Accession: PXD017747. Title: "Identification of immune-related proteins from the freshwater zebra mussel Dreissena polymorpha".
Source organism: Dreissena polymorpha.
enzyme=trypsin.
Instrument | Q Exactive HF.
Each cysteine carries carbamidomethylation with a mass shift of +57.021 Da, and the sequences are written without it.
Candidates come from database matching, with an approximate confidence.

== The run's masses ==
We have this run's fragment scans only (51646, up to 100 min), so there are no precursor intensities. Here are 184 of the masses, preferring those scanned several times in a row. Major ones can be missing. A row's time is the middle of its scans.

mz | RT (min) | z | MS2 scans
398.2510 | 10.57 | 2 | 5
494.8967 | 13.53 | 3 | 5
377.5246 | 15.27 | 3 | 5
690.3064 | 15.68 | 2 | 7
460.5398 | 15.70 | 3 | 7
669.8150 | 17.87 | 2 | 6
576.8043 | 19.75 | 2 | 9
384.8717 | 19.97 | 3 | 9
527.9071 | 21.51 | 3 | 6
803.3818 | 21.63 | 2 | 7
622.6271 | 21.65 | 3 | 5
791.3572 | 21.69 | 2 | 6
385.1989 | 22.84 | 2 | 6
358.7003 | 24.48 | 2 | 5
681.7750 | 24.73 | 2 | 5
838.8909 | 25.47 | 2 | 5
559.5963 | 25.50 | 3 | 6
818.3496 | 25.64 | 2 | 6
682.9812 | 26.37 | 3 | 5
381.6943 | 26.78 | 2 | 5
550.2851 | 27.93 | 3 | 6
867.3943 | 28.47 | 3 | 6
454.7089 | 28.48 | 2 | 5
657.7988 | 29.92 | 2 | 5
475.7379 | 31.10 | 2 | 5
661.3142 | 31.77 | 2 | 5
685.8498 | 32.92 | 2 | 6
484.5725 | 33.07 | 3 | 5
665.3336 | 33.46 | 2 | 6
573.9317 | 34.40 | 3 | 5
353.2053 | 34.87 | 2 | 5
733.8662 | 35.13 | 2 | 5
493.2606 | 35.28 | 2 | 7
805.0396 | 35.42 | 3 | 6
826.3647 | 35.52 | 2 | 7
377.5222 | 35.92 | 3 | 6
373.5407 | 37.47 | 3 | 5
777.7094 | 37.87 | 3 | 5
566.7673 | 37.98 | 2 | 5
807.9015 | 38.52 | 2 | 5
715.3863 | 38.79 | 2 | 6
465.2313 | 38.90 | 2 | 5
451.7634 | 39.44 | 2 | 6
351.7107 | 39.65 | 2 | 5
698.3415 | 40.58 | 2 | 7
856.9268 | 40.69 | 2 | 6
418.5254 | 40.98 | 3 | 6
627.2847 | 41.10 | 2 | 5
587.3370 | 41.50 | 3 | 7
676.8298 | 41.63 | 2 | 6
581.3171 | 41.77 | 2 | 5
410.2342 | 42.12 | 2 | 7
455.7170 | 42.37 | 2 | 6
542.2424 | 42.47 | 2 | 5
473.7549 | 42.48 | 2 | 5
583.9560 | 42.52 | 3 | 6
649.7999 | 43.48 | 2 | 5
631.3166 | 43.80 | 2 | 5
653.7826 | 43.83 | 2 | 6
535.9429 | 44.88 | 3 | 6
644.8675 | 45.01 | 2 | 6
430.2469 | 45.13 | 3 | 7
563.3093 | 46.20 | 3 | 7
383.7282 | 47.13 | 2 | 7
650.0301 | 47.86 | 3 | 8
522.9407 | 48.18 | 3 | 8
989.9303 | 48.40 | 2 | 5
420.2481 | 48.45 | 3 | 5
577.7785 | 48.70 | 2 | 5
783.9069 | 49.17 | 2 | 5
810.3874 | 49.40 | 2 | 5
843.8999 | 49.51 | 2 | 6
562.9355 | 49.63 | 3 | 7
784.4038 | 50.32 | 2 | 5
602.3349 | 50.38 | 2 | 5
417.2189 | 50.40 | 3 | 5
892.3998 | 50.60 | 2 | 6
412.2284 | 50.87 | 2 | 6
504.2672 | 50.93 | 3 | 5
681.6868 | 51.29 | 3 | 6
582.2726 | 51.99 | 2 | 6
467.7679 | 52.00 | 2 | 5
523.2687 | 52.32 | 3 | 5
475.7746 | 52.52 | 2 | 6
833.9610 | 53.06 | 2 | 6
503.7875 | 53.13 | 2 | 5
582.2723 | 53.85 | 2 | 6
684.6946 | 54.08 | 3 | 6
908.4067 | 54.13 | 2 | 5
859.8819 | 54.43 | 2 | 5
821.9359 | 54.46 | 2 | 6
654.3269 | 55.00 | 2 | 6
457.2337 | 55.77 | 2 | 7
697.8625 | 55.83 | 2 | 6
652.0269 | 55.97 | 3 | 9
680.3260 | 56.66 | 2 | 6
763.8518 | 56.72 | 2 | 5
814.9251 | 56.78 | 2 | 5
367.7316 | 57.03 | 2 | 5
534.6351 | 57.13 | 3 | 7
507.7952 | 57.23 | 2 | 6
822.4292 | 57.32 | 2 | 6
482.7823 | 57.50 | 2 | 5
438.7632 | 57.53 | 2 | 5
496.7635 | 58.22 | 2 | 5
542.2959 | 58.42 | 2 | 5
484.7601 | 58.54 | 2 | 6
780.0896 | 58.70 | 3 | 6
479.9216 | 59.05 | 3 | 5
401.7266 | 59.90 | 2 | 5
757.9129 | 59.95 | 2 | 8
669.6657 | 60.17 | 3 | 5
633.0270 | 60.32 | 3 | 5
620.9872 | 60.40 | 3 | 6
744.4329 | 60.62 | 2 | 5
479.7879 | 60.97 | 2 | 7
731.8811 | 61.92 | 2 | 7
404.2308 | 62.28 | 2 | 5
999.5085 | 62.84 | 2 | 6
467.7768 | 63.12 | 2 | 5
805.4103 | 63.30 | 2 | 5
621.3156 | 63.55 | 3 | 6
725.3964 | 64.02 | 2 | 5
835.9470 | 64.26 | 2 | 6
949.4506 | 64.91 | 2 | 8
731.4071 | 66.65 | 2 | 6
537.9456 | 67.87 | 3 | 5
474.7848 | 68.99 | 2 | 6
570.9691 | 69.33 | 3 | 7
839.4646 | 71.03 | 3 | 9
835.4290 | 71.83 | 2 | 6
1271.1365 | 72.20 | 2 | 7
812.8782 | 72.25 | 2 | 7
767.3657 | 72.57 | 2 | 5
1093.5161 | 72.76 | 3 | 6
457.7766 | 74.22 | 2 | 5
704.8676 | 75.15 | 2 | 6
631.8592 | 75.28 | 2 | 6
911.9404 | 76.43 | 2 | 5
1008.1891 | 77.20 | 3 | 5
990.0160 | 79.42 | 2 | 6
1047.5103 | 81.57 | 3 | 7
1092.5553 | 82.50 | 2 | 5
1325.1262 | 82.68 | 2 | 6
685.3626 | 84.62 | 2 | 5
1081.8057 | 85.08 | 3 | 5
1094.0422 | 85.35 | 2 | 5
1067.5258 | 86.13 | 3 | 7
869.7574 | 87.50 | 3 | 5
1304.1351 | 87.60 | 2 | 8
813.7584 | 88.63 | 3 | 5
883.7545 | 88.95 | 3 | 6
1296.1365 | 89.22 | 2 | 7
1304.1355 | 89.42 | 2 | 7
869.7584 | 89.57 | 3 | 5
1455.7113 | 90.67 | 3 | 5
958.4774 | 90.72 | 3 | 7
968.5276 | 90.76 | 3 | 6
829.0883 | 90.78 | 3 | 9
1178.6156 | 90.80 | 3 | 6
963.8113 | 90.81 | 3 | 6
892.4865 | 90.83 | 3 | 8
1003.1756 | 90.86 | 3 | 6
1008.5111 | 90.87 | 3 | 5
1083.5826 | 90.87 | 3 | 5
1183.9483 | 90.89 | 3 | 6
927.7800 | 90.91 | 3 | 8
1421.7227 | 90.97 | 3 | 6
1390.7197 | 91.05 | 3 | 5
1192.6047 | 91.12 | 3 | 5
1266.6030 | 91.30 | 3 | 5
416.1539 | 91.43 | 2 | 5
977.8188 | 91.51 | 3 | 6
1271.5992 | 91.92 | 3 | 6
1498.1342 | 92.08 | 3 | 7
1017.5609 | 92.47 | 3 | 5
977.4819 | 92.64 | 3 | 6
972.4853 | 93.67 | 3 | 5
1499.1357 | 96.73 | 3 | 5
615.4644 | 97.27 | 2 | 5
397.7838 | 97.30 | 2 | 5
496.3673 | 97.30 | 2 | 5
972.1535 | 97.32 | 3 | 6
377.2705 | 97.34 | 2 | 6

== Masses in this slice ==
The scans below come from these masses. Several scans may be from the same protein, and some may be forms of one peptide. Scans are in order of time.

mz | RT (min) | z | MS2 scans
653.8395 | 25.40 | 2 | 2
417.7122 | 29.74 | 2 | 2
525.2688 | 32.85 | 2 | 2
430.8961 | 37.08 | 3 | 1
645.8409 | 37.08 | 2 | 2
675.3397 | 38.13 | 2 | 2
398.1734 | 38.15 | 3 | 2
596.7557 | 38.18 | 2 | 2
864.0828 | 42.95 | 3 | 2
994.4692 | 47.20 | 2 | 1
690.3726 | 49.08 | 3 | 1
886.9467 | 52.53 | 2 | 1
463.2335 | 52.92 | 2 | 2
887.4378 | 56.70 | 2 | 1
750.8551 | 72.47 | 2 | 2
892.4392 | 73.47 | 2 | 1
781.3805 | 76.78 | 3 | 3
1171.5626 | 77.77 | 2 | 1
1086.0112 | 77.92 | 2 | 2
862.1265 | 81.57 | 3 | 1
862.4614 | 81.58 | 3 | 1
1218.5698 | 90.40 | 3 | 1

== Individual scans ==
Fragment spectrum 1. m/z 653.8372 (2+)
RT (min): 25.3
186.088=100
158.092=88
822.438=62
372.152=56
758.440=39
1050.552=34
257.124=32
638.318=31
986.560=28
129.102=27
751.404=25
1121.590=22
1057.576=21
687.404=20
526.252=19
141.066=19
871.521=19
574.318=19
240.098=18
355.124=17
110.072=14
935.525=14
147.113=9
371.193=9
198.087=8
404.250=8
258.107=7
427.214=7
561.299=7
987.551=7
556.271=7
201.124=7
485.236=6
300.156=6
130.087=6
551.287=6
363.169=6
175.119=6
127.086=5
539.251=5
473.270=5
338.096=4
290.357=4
Fragment assignments:
ion	m/z
y1 +K	147.11
y3 +KE	404.25
y4 +M[+15.9949]	551.29
y5 +S	638.32
y6 +I	751.40
y7 +A	822.44
y8 +I	935.53
y9 +D	1050.55
y10 +A	1121.59
y10++	561.30
b2 +NA	186.09
b3 +A	257.12
b4 +D	372.15
b5 +I	485.24
b6 +A	556.27
y1-H2O	129.10
y1-NH3	130.09
y5-CH4SO	574.32
y6-CH4SO	687.40
y7-CH4SO	758.44
y8-CH4SO	871.52
b3-NH3	240.10
b4-NH3	355.12
b6-NH3	539.25
a2	158.09
internal IS	201.12
internal AAD	258.11
internal ADI	300.16
internal SM[+15.9949]K	363.17
internal AADI	371.19
Suggested sequence: NAADIAISM[+15.9949]KEK
Match probability: 99%

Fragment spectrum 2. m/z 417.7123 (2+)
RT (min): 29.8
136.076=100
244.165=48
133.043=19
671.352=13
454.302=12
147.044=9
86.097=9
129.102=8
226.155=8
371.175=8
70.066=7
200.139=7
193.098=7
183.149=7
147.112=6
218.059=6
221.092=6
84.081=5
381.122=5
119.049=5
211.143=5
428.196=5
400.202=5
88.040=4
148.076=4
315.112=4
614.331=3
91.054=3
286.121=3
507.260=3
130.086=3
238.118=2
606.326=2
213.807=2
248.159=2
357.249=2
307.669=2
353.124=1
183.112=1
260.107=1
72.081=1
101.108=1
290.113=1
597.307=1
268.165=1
Fragment assignments:
ion	m/z
y1 +K	147.11
y2 +P	244.17
y3 +L	357.25
y4 +P	454.30
y5 +C	614.33
y5++	307.67
y6 +G	671.35
b2 +YG	221.09
b3 +C	381.12
y1-H2O	129.10
y1-NH3	130.09
y2-H2O	226.16
y5-NH3	597.31
a2	193.10
a3	353.12
internal PL-CO	183.15
internal PL	211.14
internal GC	218.06
internal GCP	315.11
internal CPL	371.18
internal GCPL	428.20
imm. P	70.07
imm. K-NH3	84.08
imm. L/I	86.10
imm. K	101.11
imm. C(cam)	133.04
imm. Y	136.08
Suggested sequence: YGCPLPK
Match probability: 99%

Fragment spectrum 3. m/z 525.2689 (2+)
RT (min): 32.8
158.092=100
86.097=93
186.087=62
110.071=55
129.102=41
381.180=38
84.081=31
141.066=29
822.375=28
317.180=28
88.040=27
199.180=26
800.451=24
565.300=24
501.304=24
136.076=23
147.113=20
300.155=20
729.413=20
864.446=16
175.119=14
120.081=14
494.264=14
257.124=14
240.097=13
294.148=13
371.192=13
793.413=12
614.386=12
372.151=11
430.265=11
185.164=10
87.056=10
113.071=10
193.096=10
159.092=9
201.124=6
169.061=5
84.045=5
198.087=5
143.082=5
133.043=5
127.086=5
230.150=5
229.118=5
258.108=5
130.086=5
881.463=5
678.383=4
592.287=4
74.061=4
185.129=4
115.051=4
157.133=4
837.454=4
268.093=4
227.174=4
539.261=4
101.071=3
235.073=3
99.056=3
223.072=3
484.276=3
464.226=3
Compared with scan 1, this peptide measures about 257.14 Da lighter. The peaks in common include scan 1's b2, b3, b4 and y1. Moved by the same mass: that scan's y4 to 294.15 (y2 here), y5 to 381.18 (y3 here), y6 to 494.26 (y4 here), y7 to 565.30 (y5 here), y8 to 678.38 (y6 here).
Fragment assignments:
ion	m/z
y1 +K	147.11
y2 +M[+15.9949]	294.15
y3 +S	381.18
y4 +I	494.26
y5 +A	565.30
y6 +I	678.38
y7 +D	793.41
y8 +A	864.45
b2 +NA	186.09
b3 +A	257.12
b4 +D	372.15
y1-H2O	129.10
y1-NH3	130.09
y2-CH4SO	230.15
y3-CH4SO	317.18
y4-CH4SO	430.27
y5-CH4SO	501.30
y6-CH4SO	614.39
y7-CH4SO	729.41
y8-CH4SO	800.45
b2-NH3	169.06
b3-NH3	240.10
a1	87.06
a2	158.09
internal AA	143.08
internal IA-CO	157.13
internal IA	185.13
internal IS	201.12
internal DI	229.12
internal SM[+15.9949]	235.07
internal AAD	258.11
internal ADI	300.16
internal AADI	371.19
imm. K-NH3	84.08
imm. L/I	86.10
imm. D	88.04
Suggested sequence: NAADIAISM[+15.9949]K
Match probability: 99%

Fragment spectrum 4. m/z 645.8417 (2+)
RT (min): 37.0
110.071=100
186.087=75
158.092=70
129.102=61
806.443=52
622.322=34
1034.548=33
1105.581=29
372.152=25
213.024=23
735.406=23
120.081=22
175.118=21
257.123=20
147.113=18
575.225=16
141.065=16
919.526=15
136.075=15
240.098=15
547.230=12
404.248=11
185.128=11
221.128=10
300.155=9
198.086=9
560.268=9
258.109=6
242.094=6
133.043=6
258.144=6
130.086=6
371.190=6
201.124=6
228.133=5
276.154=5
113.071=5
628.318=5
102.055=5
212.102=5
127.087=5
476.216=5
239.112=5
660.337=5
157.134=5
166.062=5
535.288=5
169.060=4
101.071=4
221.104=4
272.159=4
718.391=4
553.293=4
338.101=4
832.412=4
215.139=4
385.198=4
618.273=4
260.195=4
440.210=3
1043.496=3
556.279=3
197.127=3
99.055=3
Relative to scan 1, this peptide measures about 15.99 Da lighter. The peaks in common include that scan's b2, b3, b4, b6, y1 and y3. Moved by the same mass: scan 1's y4 to 535.29, y5 to 622.32, y6 to 735.41, y7 to 806.44, y8 to 919.53.
Fragment assignments:
ion	m/z
y1 +K	147.11
y2 +E	276.15
y3 +K	404.25
y4 +M	535.29
y5 +S	622.32
y6 +I	735.41
y7 +A	806.44
y8 +I	919.53
y9 +D	1034.55
y10 +A	1105.58
y10++	553.29
b2 +NA	186.09
b3 +A	257.12
b4 +D	372.15
b6 +IA	556.28
y1-H2O	129.10
y1-NH3	130.09
y2-H2O	258.14
y6-NH3	718.39
b2-NH3	169.06
b3-H2O	239.11
b3-NH3	240.10
a2	158.09
internal IA-CO	157.13
internal IA	185.13
internal IS	201.12
internal AAD	258.11
internal AIS	272.16
internal ADI	300.16
internal AADI	371.19
internal SMKE	476.22
imm. E	102.06
Suggested sequence: NAADIAISMKEK
Match probability: 99%

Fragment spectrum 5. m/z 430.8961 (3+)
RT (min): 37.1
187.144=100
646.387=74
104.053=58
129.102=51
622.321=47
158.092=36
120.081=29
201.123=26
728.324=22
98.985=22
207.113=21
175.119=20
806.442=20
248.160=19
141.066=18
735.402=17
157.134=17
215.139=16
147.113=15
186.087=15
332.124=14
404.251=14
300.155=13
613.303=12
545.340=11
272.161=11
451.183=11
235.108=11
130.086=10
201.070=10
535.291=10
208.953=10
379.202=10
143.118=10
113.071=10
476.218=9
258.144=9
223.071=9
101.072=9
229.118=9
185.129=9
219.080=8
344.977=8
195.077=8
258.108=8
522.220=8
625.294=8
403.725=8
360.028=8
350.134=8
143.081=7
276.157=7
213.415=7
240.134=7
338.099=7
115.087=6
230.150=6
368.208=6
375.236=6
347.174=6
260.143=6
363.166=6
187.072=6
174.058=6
Same neutral mass as scan 4, in a different charge state and at about the same time. Recurring here: scan 4's b2, y1, y2, y3, y4, y5, y6 and y7.
Fragment assignments:
ion	m/z
y1 +K	147.11
y2 +E	276.16
y3 +K	404.25
y4 +M	535.29
y5 +S	622.32
y6 +I	735.40
y6++	368.21
y7 +A	806.44
y7++	403.73
b2 +NA	186.09
y1-H2O	129.10
y1-NH3	130.09
y2-H2O	258.14
a2	158.09
internal AAD	258.11
internal AIS	272.16
internal ADI	300.16
internal SMK	347.17
internal SMKE	476.22
imm. M	104.05
Suggested sequence: NAADIAISMKEK
Match probability: 99%

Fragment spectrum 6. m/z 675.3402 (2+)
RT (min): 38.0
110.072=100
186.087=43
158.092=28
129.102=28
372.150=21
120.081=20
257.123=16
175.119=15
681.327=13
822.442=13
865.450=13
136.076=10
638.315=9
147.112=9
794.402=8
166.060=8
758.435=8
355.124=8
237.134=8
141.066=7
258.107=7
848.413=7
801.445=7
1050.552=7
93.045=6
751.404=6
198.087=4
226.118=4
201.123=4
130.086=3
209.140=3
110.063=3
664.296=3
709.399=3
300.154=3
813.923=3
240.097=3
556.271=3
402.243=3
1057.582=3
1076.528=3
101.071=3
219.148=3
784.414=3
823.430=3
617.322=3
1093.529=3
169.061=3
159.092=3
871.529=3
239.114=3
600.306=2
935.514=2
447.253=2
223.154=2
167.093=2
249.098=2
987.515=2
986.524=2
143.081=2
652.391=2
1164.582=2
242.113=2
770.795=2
Against scan 1, the neutral mass is about 43.01 Da heavier. Shared peaks include that scan's b2, b3, b4, b6 and y1. Shifted by that mass: scan 1's y3 to 447.25, y5 to 681.33, y6 to 794.40, y7 to 865.45, y10 to 1164.58.
Fragment assignments:
ion	m/z
y1 +K	147.11
y3 +K[+43.0058]E	447.25
y5 +SM[+15.9949]	681.33
y6 +I	794.40
y7 +A	865.45
y10 +ADI	1164.58
b2 +NA	186.09
b3 +A	257.12
b4 +D	372.15
b6 +IA	556.27
y1-H2O	129.10
y1-NH3	130.09
y5-CH4SO	617.32
y5-NH3	664.30
y7-CH4SO	801.45
y7-NH3	848.41
y9-NH3	1076.53
b2-NH3	169.06
b3-H2O	239.11
b3-NH3	240.10
b4-NH3	355.12
a2	158.09
internal AAD	258.11
internal ADI	300.15
Suggested sequence: NAADIAISM[+15.9949]K[+43.0058]EK
Match probability: 90%

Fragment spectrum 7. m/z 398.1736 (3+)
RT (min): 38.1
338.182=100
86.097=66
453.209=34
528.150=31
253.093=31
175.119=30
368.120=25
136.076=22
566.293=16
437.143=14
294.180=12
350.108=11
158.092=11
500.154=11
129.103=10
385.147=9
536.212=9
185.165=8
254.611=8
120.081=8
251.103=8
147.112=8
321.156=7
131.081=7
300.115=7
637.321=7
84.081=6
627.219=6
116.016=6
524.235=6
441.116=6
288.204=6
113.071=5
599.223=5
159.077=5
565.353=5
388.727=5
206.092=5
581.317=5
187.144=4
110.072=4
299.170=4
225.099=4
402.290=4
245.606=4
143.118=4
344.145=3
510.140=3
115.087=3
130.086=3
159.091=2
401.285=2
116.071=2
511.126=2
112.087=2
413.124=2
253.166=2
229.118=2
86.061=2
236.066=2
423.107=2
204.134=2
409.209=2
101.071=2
Fragment assignments:
ion	m/z
y1 +R	175.12
y2 +Y	338.18
y3 +D	453.21
y4 +L	566.29
b2 +DH	253.09
b3 +D	368.12
b4 +C	528.15
b5 +V	627.22
y1-NH3	158.09
y2-NH3	321.16
b3-H2O	350.11
b4-H2O	510.14
a2	225.10
a4	500.15
a5	599.22
internal LD	229.12
internal HDC	413.12
imm. L/I	86.10
imm. H	110.07
imm. R-NH3	112.09
imm. Y	136.08
Suggested sequence: DHDCVLDYR
Match probability: 99%

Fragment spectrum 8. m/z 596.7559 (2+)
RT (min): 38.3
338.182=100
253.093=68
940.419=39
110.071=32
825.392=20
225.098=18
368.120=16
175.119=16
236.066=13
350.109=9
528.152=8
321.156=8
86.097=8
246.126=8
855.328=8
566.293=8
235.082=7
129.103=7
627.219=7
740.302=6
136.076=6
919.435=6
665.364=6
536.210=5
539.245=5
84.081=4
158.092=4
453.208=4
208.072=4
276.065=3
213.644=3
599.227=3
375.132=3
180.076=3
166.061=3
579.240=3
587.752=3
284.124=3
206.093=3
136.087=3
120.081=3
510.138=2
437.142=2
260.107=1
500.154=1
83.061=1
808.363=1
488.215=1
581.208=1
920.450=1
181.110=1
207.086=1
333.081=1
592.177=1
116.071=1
The same neutral mass as scan 7, in a different charge state and at about the same time. Shared peaks include scan 7's b2, b3, b4, b5, y1, y2, y3 and y4.
Fragment assignments:
ion	m/z
y1 +R	175.12
y2 +Y	338.18
y3 +D	453.21
y4 +L	566.29
y5 +V	665.36
y6 +C	825.39
y7 +D	940.42
y8++ +H	539.25
b2 +DH	253.09
b3 +D	368.12
b4 +C	528.15
b5 +V	627.22
b6 +L	740.30
b7 +D	855.33
y1-NH3	158.09
y2-NH3	321.16
y6-NH3	808.36
b2-H2O	235.08
b3-H2O	350.11
b4-H2O	510.14
a2	225.10
a4	500.15
a5	599.23
precursor-H2O++	587.75
internal CV	260.11
internal DC	276.07
internal DCV	375.13
internal DCVL	488.22
imm. L/I	86.10
imm. H	110.07
imm. Y	136.08
Suggested sequence: DHDCVLDYR
Match probability: 99%

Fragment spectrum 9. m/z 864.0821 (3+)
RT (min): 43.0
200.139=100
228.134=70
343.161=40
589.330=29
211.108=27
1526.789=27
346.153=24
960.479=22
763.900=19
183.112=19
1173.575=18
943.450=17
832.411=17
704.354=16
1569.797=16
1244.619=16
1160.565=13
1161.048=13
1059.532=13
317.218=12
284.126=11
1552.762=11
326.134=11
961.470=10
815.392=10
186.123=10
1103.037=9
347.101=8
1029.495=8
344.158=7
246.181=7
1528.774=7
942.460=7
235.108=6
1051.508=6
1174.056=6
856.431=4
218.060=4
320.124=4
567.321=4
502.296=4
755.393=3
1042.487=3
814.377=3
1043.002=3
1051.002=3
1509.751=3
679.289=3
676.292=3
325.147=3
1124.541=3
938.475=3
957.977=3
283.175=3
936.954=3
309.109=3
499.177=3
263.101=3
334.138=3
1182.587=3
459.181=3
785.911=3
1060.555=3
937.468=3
Fragment assignments:
ion	m/z
y2 +VK	246.18
y3 +A	317.22
y15	1569.80
y18++ +CGK	957.98
y20++ +GE	1051.00
y21++ +F	1124.54
b2 +NL	228.13
b3 +D	343.16
b6 +FGE	676.29
y15-NH3	1552.76
y20-NH3++	1042.49
b2-NH3	211.11
b3-H2O	325.15
b3-NH3	326.13
a2	200.14
internal GK	186.12
internal CG	218.06
internal DF-CO	235.11
internal DF	263.10
internal GKP	283.18
internal DFG	320.12
internal FGE	334.14
internal CGK	346.15
internal GEC	347.10
y20++ isotope	1051.51
Suggested sequence: NLDFGECGKPGK[+27.9949]ANVQQDTGEAVK
Match probability: 25%
Lower-ranked matches: NIDFGECGKPGK[+27.9949]ANVQQDTGEAVK 5%; NIDFGECGKPGKANVQQDT[+27.9949]GEAVK 5%

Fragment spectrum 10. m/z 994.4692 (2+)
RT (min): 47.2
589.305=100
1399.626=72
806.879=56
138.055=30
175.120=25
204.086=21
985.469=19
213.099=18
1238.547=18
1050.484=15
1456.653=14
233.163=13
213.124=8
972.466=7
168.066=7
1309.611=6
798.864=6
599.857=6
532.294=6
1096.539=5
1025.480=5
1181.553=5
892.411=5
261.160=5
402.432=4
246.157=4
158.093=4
Fragment assignments:
ion	m/z
y1 +R	175.12
y2 +A	246.16
y6	589.31
y9 +TSD	892.41
y11 +SA	1050.48
y13 +GM	1238.55
y15 +FA	1456.65
y16++ +R	806.88
b2 +FI	261.16
b4 +DR	532.29
b9	1025.48
b13	1399.63
y1-NH3	158.09
b16-H2O++	798.86
a2	233.16
precursor-H2O++	985.47
Suggested sequence: FIDRFAGMSATSDSGAQAR
Match probability: 99%

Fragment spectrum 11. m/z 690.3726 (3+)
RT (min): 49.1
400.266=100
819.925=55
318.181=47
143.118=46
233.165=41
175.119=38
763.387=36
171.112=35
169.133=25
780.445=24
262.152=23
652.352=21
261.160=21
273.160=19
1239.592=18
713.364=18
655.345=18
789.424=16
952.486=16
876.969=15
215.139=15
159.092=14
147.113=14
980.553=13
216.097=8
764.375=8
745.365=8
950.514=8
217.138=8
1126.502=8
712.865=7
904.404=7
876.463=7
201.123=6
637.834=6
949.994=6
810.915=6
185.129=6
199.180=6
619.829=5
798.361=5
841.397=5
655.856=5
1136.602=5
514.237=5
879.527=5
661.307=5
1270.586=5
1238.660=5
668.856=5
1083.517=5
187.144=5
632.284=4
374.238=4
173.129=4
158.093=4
Fragment assignments:
ion	m/z
y1 +R	175.12
y3 +PK	400.27
y5 +HD	652.35
y6 +K	780.45
y7 +V	879.53
y8 +T	980.55
y10 +EE	1238.66
y10++	619.83
y11++ +A	655.35
y12++ +D	712.87
y13++ +T	763.39
y14++ +L	819.93
y15++ +I	876.46
y16++ +F	949.99
b2 +AV	171.11
b3 +F	318.18
y1-NH3	158.09
y14-H2O++	810.92
a2	143.12
internal TV-CO	173.13
internal LT-CO	187.14
internal TV	201.12
internal LT	215.14
internal FI-CO	233.17
internal FI	261.16
Suggested sequence: AVFILTDAEETVKHDPKR
Match probability: 99%

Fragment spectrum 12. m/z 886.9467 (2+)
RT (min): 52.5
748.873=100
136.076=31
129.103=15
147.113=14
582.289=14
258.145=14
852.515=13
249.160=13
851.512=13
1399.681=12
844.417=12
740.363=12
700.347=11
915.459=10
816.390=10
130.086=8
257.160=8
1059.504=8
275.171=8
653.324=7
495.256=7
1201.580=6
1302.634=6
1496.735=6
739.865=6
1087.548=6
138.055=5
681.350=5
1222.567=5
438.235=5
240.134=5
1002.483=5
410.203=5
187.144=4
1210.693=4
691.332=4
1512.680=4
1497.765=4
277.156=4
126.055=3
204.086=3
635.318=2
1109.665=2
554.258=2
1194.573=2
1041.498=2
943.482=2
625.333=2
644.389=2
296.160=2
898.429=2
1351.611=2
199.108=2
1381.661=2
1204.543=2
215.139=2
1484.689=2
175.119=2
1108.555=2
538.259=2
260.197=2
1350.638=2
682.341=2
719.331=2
Fragment assignments:
ion	m/z
y1 +K	147.11
y2 +Q	275.17
y3 +Y	438.24
y4 +G	495.26
y5 +S	582.29
y6 +V	681.35
y7 +Y	844.42
y8 +V	943.48
y10 +GS	1087.55
y11 +N	1201.58
y12 +T	1302.63
y13 +P	1399.68
y13++	700.35
y14 +P	1496.74
y14++	748.87
b2 +LY	277.16
y1-H2O	129.10
y1-NH3	130.09
y2-H2O	257.16
y2-NH3	258.15
y13-H2O	1381.66
y13-H2O++	691.33
y14-H2O++	739.87
y14-NH3++	740.36
a2	249.16
internal PT	199.11
internal PPT	296.16
internal PPTN	410.20
internal PPTNGS	554.26
imm. Y	136.08
Suggested sequence: LYPPTNGSVYVSGYQK
Match probability: 99%

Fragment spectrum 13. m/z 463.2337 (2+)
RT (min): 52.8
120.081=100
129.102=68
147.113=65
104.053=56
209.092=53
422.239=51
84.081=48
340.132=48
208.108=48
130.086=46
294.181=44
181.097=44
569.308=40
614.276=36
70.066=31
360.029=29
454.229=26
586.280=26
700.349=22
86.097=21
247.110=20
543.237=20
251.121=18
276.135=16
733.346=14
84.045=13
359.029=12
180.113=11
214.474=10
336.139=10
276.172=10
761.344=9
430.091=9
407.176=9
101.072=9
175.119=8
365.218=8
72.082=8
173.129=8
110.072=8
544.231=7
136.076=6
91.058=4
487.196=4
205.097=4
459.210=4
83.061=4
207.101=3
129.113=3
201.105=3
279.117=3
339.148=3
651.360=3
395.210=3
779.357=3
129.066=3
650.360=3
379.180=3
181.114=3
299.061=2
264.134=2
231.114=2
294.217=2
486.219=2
Fragment assignments:
ion	m/z
y1 +K	147.11
y2 +F	294.18
y3 +A	365.22
y4 +G	422.24
y5 +F	569.31
y6 +M	700.35
b7	779.36
y1-H2O	129.10
y1-NH3	130.09
y2-H2O	276.17
b2-H2O	208.11
b2-NH3	209.09
b3-H2O	339.15
b3-NH3	340.13
b4-H2O	486.22
b4-NH3	487.20
b5-H2O	543.24
b6-H2O	614.28
b7-H2O	761.34
a1	101.07
precursor-H2O++	454.23
internal GA	129.07
internal FG	205.10
internal MF-CO	251.12
internal FGA	276.14
internal MF	279.12
internal MFG	336.14
internal MFGA	407.18
imm. P	70.07
imm. Q-NH3	84.05
imm. K-NH3	84.08
imm. M	104.05
imm. F	120.08
Suggested sequence: QPMFGAFK
Match probability: 98%

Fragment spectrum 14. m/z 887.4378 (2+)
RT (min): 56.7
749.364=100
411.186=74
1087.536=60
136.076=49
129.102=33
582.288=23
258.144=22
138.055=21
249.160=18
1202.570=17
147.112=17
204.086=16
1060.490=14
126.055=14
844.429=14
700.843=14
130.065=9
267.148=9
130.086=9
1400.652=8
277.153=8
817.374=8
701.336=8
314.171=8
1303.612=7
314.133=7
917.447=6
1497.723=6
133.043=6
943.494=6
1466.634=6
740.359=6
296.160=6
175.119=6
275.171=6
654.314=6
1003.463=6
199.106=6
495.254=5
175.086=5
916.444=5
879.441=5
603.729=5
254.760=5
Compared with scan 12, this peptide measures about 0.98 Da heavier. The peaks in common include that scan's b2, y1, y2, y4, y5, y7, y8 and y10. Moved by the same mass, divided by the ion's charge: that scan's y11 to 1202.57, y12 to 1303.61, y13 to 1400.65, y13++ to 700.84, y14 to 1497.72.
Fragment assignments:
ion	m/z
y1 +K	147.11
y2 +Q	275.17
y4 +GY	495.25
y5 +S	582.29
y7 +YV	844.43
y8 +V	943.49
y10 +GS	1087.54
y11 +N[+0.9840]	1202.57
y12 +T	1303.61
y13 +P	1400.65
y13++	700.84
y14 +P	1497.72
y14++	749.36
b2 +LY	277.15
y1-H2O	129.10
y1-NH3	130.09
y2-NH3	258.14
y14-H2O++	740.36
a2	249.16
internal PT	199.11
internal PPT	296.16
internal PTN[+0.9840]	314.13
internal PPTN[+0.9840]	411.19
imm. Y	136.08
Suggested sequence: LYPPTN[+0.9840]GSVYVSGYQK
Match probability: 99%

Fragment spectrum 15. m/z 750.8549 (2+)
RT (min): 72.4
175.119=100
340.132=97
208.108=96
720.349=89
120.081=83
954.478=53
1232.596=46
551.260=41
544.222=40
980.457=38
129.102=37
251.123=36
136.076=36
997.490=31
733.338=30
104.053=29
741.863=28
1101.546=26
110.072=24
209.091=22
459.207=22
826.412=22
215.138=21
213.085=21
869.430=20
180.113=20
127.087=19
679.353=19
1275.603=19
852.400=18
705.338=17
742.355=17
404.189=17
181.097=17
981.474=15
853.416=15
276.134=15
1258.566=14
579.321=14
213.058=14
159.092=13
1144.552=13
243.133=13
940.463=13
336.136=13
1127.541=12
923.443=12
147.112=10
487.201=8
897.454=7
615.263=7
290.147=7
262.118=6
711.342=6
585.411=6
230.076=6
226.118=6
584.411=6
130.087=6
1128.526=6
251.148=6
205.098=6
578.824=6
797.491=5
Against scan 13, this peptide measures about 575.24 Da heavier. Moved by the same mass: that scan's y2 to 869.43 (y6 here), y3 to 940.46 (y7 here), y4 to 997.49 (y8 here), y5 to 1144.55 (y9 here), y6 to 1275.60 (y10 here).
Fragment assignments:
ion	m/z
y1 +R	175.12
y2 +D	290.15
y3 +N	404.19
y4 +F	551.26
y6 +FK[+43.0058]	869.43
y7 +A	940.46
y8 +G	997.49
y9 +F	1144.55
y10 +M	1275.60
b2 +QP	226.12
y5-NH3	705.34
y6-NH3	852.40
y7-NH3	923.44
y8-NH3	980.46
y9-NH3	1127.54
y10-NH3	1258.57
b2-H2O	208.11
b2-NH3	209.09
b3-NH3	340.13
b4-NH3	487.20
b5-NH3	544.22
b6-NH3	615.26
precursor-H2O++	741.86
precursor-NH3++	742.36
internal FG	205.10
internal ND	230.08
internal FN	262.12
internal FGA	276.13
internal MFG	336.14
imm. M	104.05
imm. F	120.08
Suggested sequence: QPMFGAFK[+43.0058]FNDR
Match probability: 60%

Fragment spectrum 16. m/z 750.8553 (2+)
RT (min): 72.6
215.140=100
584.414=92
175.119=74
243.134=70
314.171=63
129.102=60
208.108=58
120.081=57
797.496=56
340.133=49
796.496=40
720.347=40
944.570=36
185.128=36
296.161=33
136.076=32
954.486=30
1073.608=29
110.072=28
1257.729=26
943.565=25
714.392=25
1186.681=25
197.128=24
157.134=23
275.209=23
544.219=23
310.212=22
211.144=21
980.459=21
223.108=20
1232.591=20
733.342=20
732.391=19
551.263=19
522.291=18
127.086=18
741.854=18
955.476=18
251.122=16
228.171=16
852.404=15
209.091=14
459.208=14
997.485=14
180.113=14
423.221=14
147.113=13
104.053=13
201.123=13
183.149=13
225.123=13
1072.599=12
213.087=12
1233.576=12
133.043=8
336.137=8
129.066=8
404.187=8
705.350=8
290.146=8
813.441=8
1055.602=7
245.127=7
Fragment assignments:
ion	m/z
y1 +R	175.12
y2 +D	290.15
y3 +N	404.19
y4 +F	551.26
y8	997.49
y6-NH3	852.40
y8-NH3	980.46
b2-H2O	208.11
b2-NH3	209.09
b3-NH3	340.13
b5-NH3	544.22
precursor-H2O++	741.85
internal MFG	336.14
imm. M	104.05
imm. F	120.08
Suggested sequence: QPMFGAFK[+43.0058]FNDR
Match probability: 40%

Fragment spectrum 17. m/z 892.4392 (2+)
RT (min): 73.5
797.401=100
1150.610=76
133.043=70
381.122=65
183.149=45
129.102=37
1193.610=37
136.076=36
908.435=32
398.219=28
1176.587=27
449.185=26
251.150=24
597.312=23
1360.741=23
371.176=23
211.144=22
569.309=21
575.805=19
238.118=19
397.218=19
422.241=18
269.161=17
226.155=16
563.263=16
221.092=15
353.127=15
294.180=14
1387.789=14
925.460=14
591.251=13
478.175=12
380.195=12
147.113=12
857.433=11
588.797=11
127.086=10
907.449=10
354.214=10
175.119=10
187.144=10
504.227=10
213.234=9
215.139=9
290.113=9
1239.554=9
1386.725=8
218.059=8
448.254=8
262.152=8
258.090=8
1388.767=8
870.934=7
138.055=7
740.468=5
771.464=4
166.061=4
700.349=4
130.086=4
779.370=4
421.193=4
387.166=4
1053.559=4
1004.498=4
Against scan 13, this peptide measures about 858.41 Da heavier. The peaks in common include scan 13's y1, y2, y4, y5 and y6.
Fragment assignments:
ion	m/z
y1 +K	147.11
y2 +F	294.18
y4 +GA	422.24
y5 +F	569.31
y6 +M	700.35
y7 +P	797.40
y8 +Q	925.46
y10 +PK[+43.0058]	1193.61
y10++	597.31
b2 +YG	221.09
b3 +C	381.12
b4 +P	478.18
y1-H2O	129.10
y1-NH3	130.09
y8-NH3	908.44
y10-NH3	1176.59
y10-NH3++	588.80
y12-NH3	1386.73
a3	353.13
internal PL-CO	183.15
internal PL	211.14
internal GC	218.06
internal CP	258.09
internal PK[+43.0058]	269.16
internal CPL	371.18
internal PK[+43.0058]Q	397.22
internal QPMF	504.23
imm. C(cam)	133.04
imm. Y	136.08
Suggested sequence: YGCPLPK[+43.0058]QPMFGAFK
Match probability: 90%

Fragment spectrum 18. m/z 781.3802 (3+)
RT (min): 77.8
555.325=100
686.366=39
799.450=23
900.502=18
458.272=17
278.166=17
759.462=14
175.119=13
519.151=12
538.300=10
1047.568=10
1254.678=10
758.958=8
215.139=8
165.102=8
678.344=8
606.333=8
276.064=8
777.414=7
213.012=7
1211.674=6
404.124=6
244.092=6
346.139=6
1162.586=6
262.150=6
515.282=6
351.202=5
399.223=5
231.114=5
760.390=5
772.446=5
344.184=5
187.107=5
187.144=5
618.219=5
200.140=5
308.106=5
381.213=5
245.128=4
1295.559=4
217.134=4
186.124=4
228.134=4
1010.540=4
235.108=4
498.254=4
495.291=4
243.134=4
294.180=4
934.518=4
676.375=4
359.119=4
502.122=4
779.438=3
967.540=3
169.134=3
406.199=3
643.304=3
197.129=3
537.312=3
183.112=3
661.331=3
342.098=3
Fragment assignments:
ion	m/z
y1 +R	175.12
y2 +S	262.15
y4 +PV	458.27
y5 +P	555.33
y5++	278.17
y6 +M	686.37
y7 +L	799.45
y8 +T	900.50
y9 +F	1047.57
y10 +D	1162.59
b4	515.28
b5 +Y	678.34
b6 +V	777.41
b10	1295.56
y2-NH3	245.13
y5-H2O	537.31
y5-NH3	538.30
b4-NH3	498.25
b6-NH3	760.39
internal PV-CO	169.13
internal VS	187.11
internal TL-CO	187.14
internal PV	197.13
internal TL	215.14
internal LE	243.13
internal DQ	244.09
internal CD	276.06
internal PPV	294.18
internal TLE	344.18
internal DQD	359.12
internal PPVS	381.21
internal CDQ	404.12
internal LEY	406.20
internal CDQD	519.15
Suggested sequence: [+43.0058]-KTLEYVCDQDFTLMPPVSR
Match probability: 45%
Lower-ranked matches: K[+43.0058]TLEYVCDQDFTLMPPVSR 40%
Positional isomers that this scan does not fully resolve.

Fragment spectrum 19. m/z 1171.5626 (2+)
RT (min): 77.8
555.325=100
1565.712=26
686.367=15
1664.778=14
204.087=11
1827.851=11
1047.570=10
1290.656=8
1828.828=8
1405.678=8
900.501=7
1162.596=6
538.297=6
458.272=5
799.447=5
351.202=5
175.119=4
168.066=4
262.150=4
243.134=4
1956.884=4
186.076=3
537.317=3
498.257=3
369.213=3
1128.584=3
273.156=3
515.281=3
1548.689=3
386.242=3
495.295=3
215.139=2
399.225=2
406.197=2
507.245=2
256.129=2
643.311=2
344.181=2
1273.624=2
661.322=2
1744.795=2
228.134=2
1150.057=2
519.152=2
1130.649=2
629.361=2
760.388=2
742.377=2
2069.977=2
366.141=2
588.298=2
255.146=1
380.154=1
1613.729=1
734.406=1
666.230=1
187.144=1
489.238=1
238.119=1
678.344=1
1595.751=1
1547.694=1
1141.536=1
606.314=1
Fragment assignments:
ion	m/z
y1 +R	175.12
y2 +S	262.15
y4 +PV	458.27
y5 +P	555.33
y6 +M	686.37
y7 +L	799.45
y8 +T	900.50
y9 +F	1047.57
y10 +D	1162.60
y11 +Q	1290.66
y12 +D	1405.68
y13 +C	1565.71
y14 +V	1664.78
y15 +Y	1827.85
y16 +E	1956.88
y17 +L	2069.98
b2 +[+43.0058]-KT	273.16
b3 +L	386.24
b4 +E	515.28
b5 +Y	678.34
y5-H2O	537.32
y5-NH3	538.30
y11-NH3	1273.62
y13-H2O	1547.69
y13-NH3	1548.69
b2-H2O	255.15
b2-NH3	256.13
b3-NH3	369.21
b4-NH3	498.26
b5-NH3	661.32
b6-NH3	760.39
internal TL-CO	187.14
internal TL	215.14
internal LE	243.13
internal TLE	344.18
internal LEY	406.20
internal TLEY	507.25
internal CDQD	519.15
Suggested sequence: [+43.0058]-KTLEYVCDQDFTLMPPVSR
Match probability: 75%
Lower-ranked matches: K[+43.0058]TLEYVCDQDFTLMPPVSR 15%
Positional isomers that this scan does not fully resolve.

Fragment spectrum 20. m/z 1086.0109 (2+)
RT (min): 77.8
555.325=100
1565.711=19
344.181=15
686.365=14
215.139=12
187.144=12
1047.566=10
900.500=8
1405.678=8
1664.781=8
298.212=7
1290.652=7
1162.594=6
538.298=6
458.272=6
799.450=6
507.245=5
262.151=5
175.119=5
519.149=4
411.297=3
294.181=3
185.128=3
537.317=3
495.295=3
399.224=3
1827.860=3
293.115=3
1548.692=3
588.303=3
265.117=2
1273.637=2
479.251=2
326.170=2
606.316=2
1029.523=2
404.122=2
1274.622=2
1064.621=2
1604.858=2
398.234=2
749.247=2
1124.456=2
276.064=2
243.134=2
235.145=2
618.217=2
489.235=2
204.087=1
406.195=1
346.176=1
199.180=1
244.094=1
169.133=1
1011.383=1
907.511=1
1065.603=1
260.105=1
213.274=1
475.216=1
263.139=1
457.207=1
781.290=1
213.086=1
Fragment assignments:
ion	m/z
y1 +R	175.12
y2 +S	262.15
y4 +PV	458.27
y5 +P	555.33
y6 +M	686.37
y7 +L	799.45
y8 +T	900.50
y9 +F	1047.57
y10 +D	1162.59
y11 +Q	1290.65
y12 +D	1405.68
y13 +C	1565.71
y14 +V	1664.78
b2 +TL	215.14
b3 +E	344.18
b4 +Y	507.25
b5 +V	606.32
b9	1124.46
y5-H2O	537.32
y5-NH3	538.30
y13-NH3	1548.69
b3-H2O	326.17
b4-H2O	489.24
b5-H2O	588.30
a2	187.14
a4	479.25
internal YV-CO	235.15
internal LE	243.13
internal DQ	244.09
internal VC	260.11
internal YV	263.14
internal EY-CO	265.12
internal CD	276.06
internal EY	293.12
internal PPV	294.18
internal CDQ	404.12
internal LEY	406.20
internal CDQD	519.15
Suggested sequence: TLEYVCDQDFTLMPPVSR
Match probability: 99%

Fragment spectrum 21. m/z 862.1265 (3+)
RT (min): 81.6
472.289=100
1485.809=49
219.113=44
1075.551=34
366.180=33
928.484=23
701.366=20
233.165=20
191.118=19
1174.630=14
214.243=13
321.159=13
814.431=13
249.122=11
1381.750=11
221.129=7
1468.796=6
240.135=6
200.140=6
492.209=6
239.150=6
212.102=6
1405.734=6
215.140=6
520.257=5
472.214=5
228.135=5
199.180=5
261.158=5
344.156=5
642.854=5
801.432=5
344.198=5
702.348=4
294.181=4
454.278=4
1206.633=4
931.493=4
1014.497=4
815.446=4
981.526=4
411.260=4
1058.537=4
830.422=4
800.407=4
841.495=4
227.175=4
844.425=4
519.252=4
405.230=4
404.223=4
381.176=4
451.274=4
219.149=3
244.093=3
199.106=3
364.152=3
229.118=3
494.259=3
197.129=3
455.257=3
Fragment assignments:
ion	m/z
y4	472.29
y6 +ND	701.37
y7 +L	814.43
y8 +N	928.48
y9 +F	1075.55
y10 +V	1174.63
y13 +PTI	1485.81
b2 +FA	219.11
b3 +F	366.18
y4-H2O	454.28
y4-NH3	455.26
y4-NH3++	228.14
y9-NH3	1058.54
y13-NH3	1468.80
a2	191.12
internal IT-H2O	197.13
internal PT	199.11
internal IT	215.14
internal TF-CO	221.13
internal FI-CO	233.17
internal DQ	244.09
internal TF	249.12
internal FI	261.16
internal TFD	364.15
internal PTIV	411.26
internal TFDQ	492.21
Suggested sequence: FAFITFDQKPTIVFNLNDPTVR via the M+1 peak
Match probability: 90%

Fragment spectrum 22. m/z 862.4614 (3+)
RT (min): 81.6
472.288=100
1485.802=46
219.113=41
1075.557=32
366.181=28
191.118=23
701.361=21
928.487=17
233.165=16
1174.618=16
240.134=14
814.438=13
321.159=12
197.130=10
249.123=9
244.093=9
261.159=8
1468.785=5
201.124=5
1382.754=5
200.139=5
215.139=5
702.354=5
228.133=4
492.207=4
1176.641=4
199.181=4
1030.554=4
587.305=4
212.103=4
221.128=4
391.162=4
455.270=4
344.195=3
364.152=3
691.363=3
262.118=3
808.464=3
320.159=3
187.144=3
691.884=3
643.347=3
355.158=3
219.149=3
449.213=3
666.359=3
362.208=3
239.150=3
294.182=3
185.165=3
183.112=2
Fragment assignments:
ion	m/z
y4	472.29
y5 +D	587.31
y6 +N	701.36
y7 +L	814.44
y8 +N	928.49
y9 +F	1075.56
y10 +V	1174.62
y13 +PTI	1485.80
b2 +FA	219.11
b3 +F	366.18
y4-NH3++	228.13
y13-NH3	1468.79
a2	191.12
internal TV-H2O	183.11
internal IT-CO	187.14
internal IT-H2O	197.13
internal TV	201.12
internal IT	215.14
internal TF-CO	221.13
internal FI-CO	233.17
internal DQ	244.09
internal TF	249.12
internal FI	261.16
internal FN	262.12
internal FIT-H2O	344.20
internal FIT	362.21
internal TFD	364.15
internal FDQ	391.16
internal TFDQ	492.21
Suggested sequence: FAFITFDQKPTIVFNLNDPTVR via the M+2 peak
Match probability: 90%

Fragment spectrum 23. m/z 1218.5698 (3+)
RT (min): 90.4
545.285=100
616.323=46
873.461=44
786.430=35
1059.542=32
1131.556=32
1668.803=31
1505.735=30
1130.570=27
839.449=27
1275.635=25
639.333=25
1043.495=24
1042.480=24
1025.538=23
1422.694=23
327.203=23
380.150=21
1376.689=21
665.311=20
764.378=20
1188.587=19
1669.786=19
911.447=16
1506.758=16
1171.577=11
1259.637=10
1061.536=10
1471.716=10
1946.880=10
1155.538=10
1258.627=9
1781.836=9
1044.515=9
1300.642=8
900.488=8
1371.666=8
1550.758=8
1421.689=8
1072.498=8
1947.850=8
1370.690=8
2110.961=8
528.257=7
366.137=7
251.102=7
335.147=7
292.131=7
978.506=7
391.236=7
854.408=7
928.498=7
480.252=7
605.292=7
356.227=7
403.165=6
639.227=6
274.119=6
Fragment assignments:
ion	m/z
y2 +CR	335.15
y4 +PI	545.29
y5 +A	616.32
y7 +GL	786.43
y8 +S	873.46
y9 +W	1059.54
y10 +A	1130.57
y11 +Q	1258.63
y12 +Y	1421.69
y13 +E	1550.76
b2 +YS	251.10
y4-NH3	528.26
internal GYA	292.13
internal CLE	403.17
y11 isotope	1259.64
y12 isotope	1422.69
Suggested sequence: YSCDIGYALEGQEEIVCLEYQAWSGLAPICR via the M+3 peak
Match probability: 90%

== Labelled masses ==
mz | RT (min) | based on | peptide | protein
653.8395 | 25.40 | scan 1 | NAADIAISM[+15.9949]KEK | C3/C5 convertase (A0A9D4J5J2)
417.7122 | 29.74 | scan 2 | YGCPLPK | C3/C5 convertase (A0A9D4J5J2)
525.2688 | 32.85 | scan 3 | NAADIAISM[+15.9949]K | C3/C5 convertase (A0A9D4J5J2)
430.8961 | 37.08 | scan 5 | NAADIAISMKEK | C3/C5 convertase (A0A9D4J5J2)
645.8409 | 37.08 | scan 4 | NAADIAISMKEK | C3/C5 convertase (A0A9D4J5J2)
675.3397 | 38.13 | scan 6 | NAADIAISM[+15.9949]K[+43.0058]EK | C3/C5 convertase (A0A9D4J5J2)
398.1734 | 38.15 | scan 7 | DHDCVLDYR | C3/C5 convertase (A0A9D4J5J2)
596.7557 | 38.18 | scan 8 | DHDCVLDYR | C3/C5 convertase (A0A9D4J5J2)
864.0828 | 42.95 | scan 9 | NLDFGECGKPGK[+27.9949]ANVQQDTGEAVK (only a guess) | C3/C5 convertase (A0A9D4J5J2), if the peptide is right
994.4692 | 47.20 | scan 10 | FIDRFAGMSATSDSGAQAR | C3/C5 convertase (A0A9D4J5J2)
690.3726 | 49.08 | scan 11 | AVFILTDAEETVKHDPKR | C3/C5 convertase (A0A9D4J5J2)
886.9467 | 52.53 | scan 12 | LYPPTNGSVYVSGYQK | C3/C5 convertase (A0A9D4J5J2)
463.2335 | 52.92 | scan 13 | QPMFGAFK | C3/C5 convertase (A0A9D4J5J2)
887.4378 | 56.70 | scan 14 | LYPPTN[+0.9840]GSVYVSGYQK | C3/C5 convertase (A0A9D4J5J2)
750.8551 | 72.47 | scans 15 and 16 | QPMFGAFK[+43.0058]FNDR (uncertain) | C3/C5 convertase (A0A9D4J5J2), if the peptide is right
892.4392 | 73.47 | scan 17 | YGCPLPK[+43.0058]QPMFGAFK | C3/C5 convertase (A0A9D4J5J2)
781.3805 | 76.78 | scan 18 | [+43.0058]-KTLEYVCDQDFTLMPPVSR (site uncertain) | C3/C5 convertase (A0A9D4J5J2)
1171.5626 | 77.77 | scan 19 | [+43.0058]-KTLEYVCDQDFTLMPPVSR (site uncertain) | C3/C5 convertase (A0A9D4J5J2)
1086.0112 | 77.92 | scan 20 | TLEYVCDQDFTLMPPVSR | C3/C5 convertase (A0A9D4J5J2)
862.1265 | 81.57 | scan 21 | FAFITFDQKPTIVFNLNDPTVR via the M+1 peak | C3/C5 convertase (A0A9D4J5J2)
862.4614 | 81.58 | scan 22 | FAFITFDQKPTIVFNLNDPTVR via the M+2 peak | C3/C5 convertase (A0A9D4J5J2)
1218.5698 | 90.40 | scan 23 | YSCDIGYALEGQEEIVCLEYQAWSGLAPICR via the M+3 peak | C3/C5 convertase (A0A9D4J5J2)

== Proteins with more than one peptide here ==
- Scans 1, 2, 3, 4, 5, 6, 7, 8, 10, 11, 12, 13, 14, 17, 18, 19, 20, 21, 22 and 23: 13 peptides of C3/C5 convertase (DPMN_149684, A0A9D4J5J2). These scans cover residues 24-38, 44-62, 79-87, 95-110, 116-146, 150-180, 234-255 and 306-323 of its 741 residues. Scans 9, 15 and 16 may belong here too.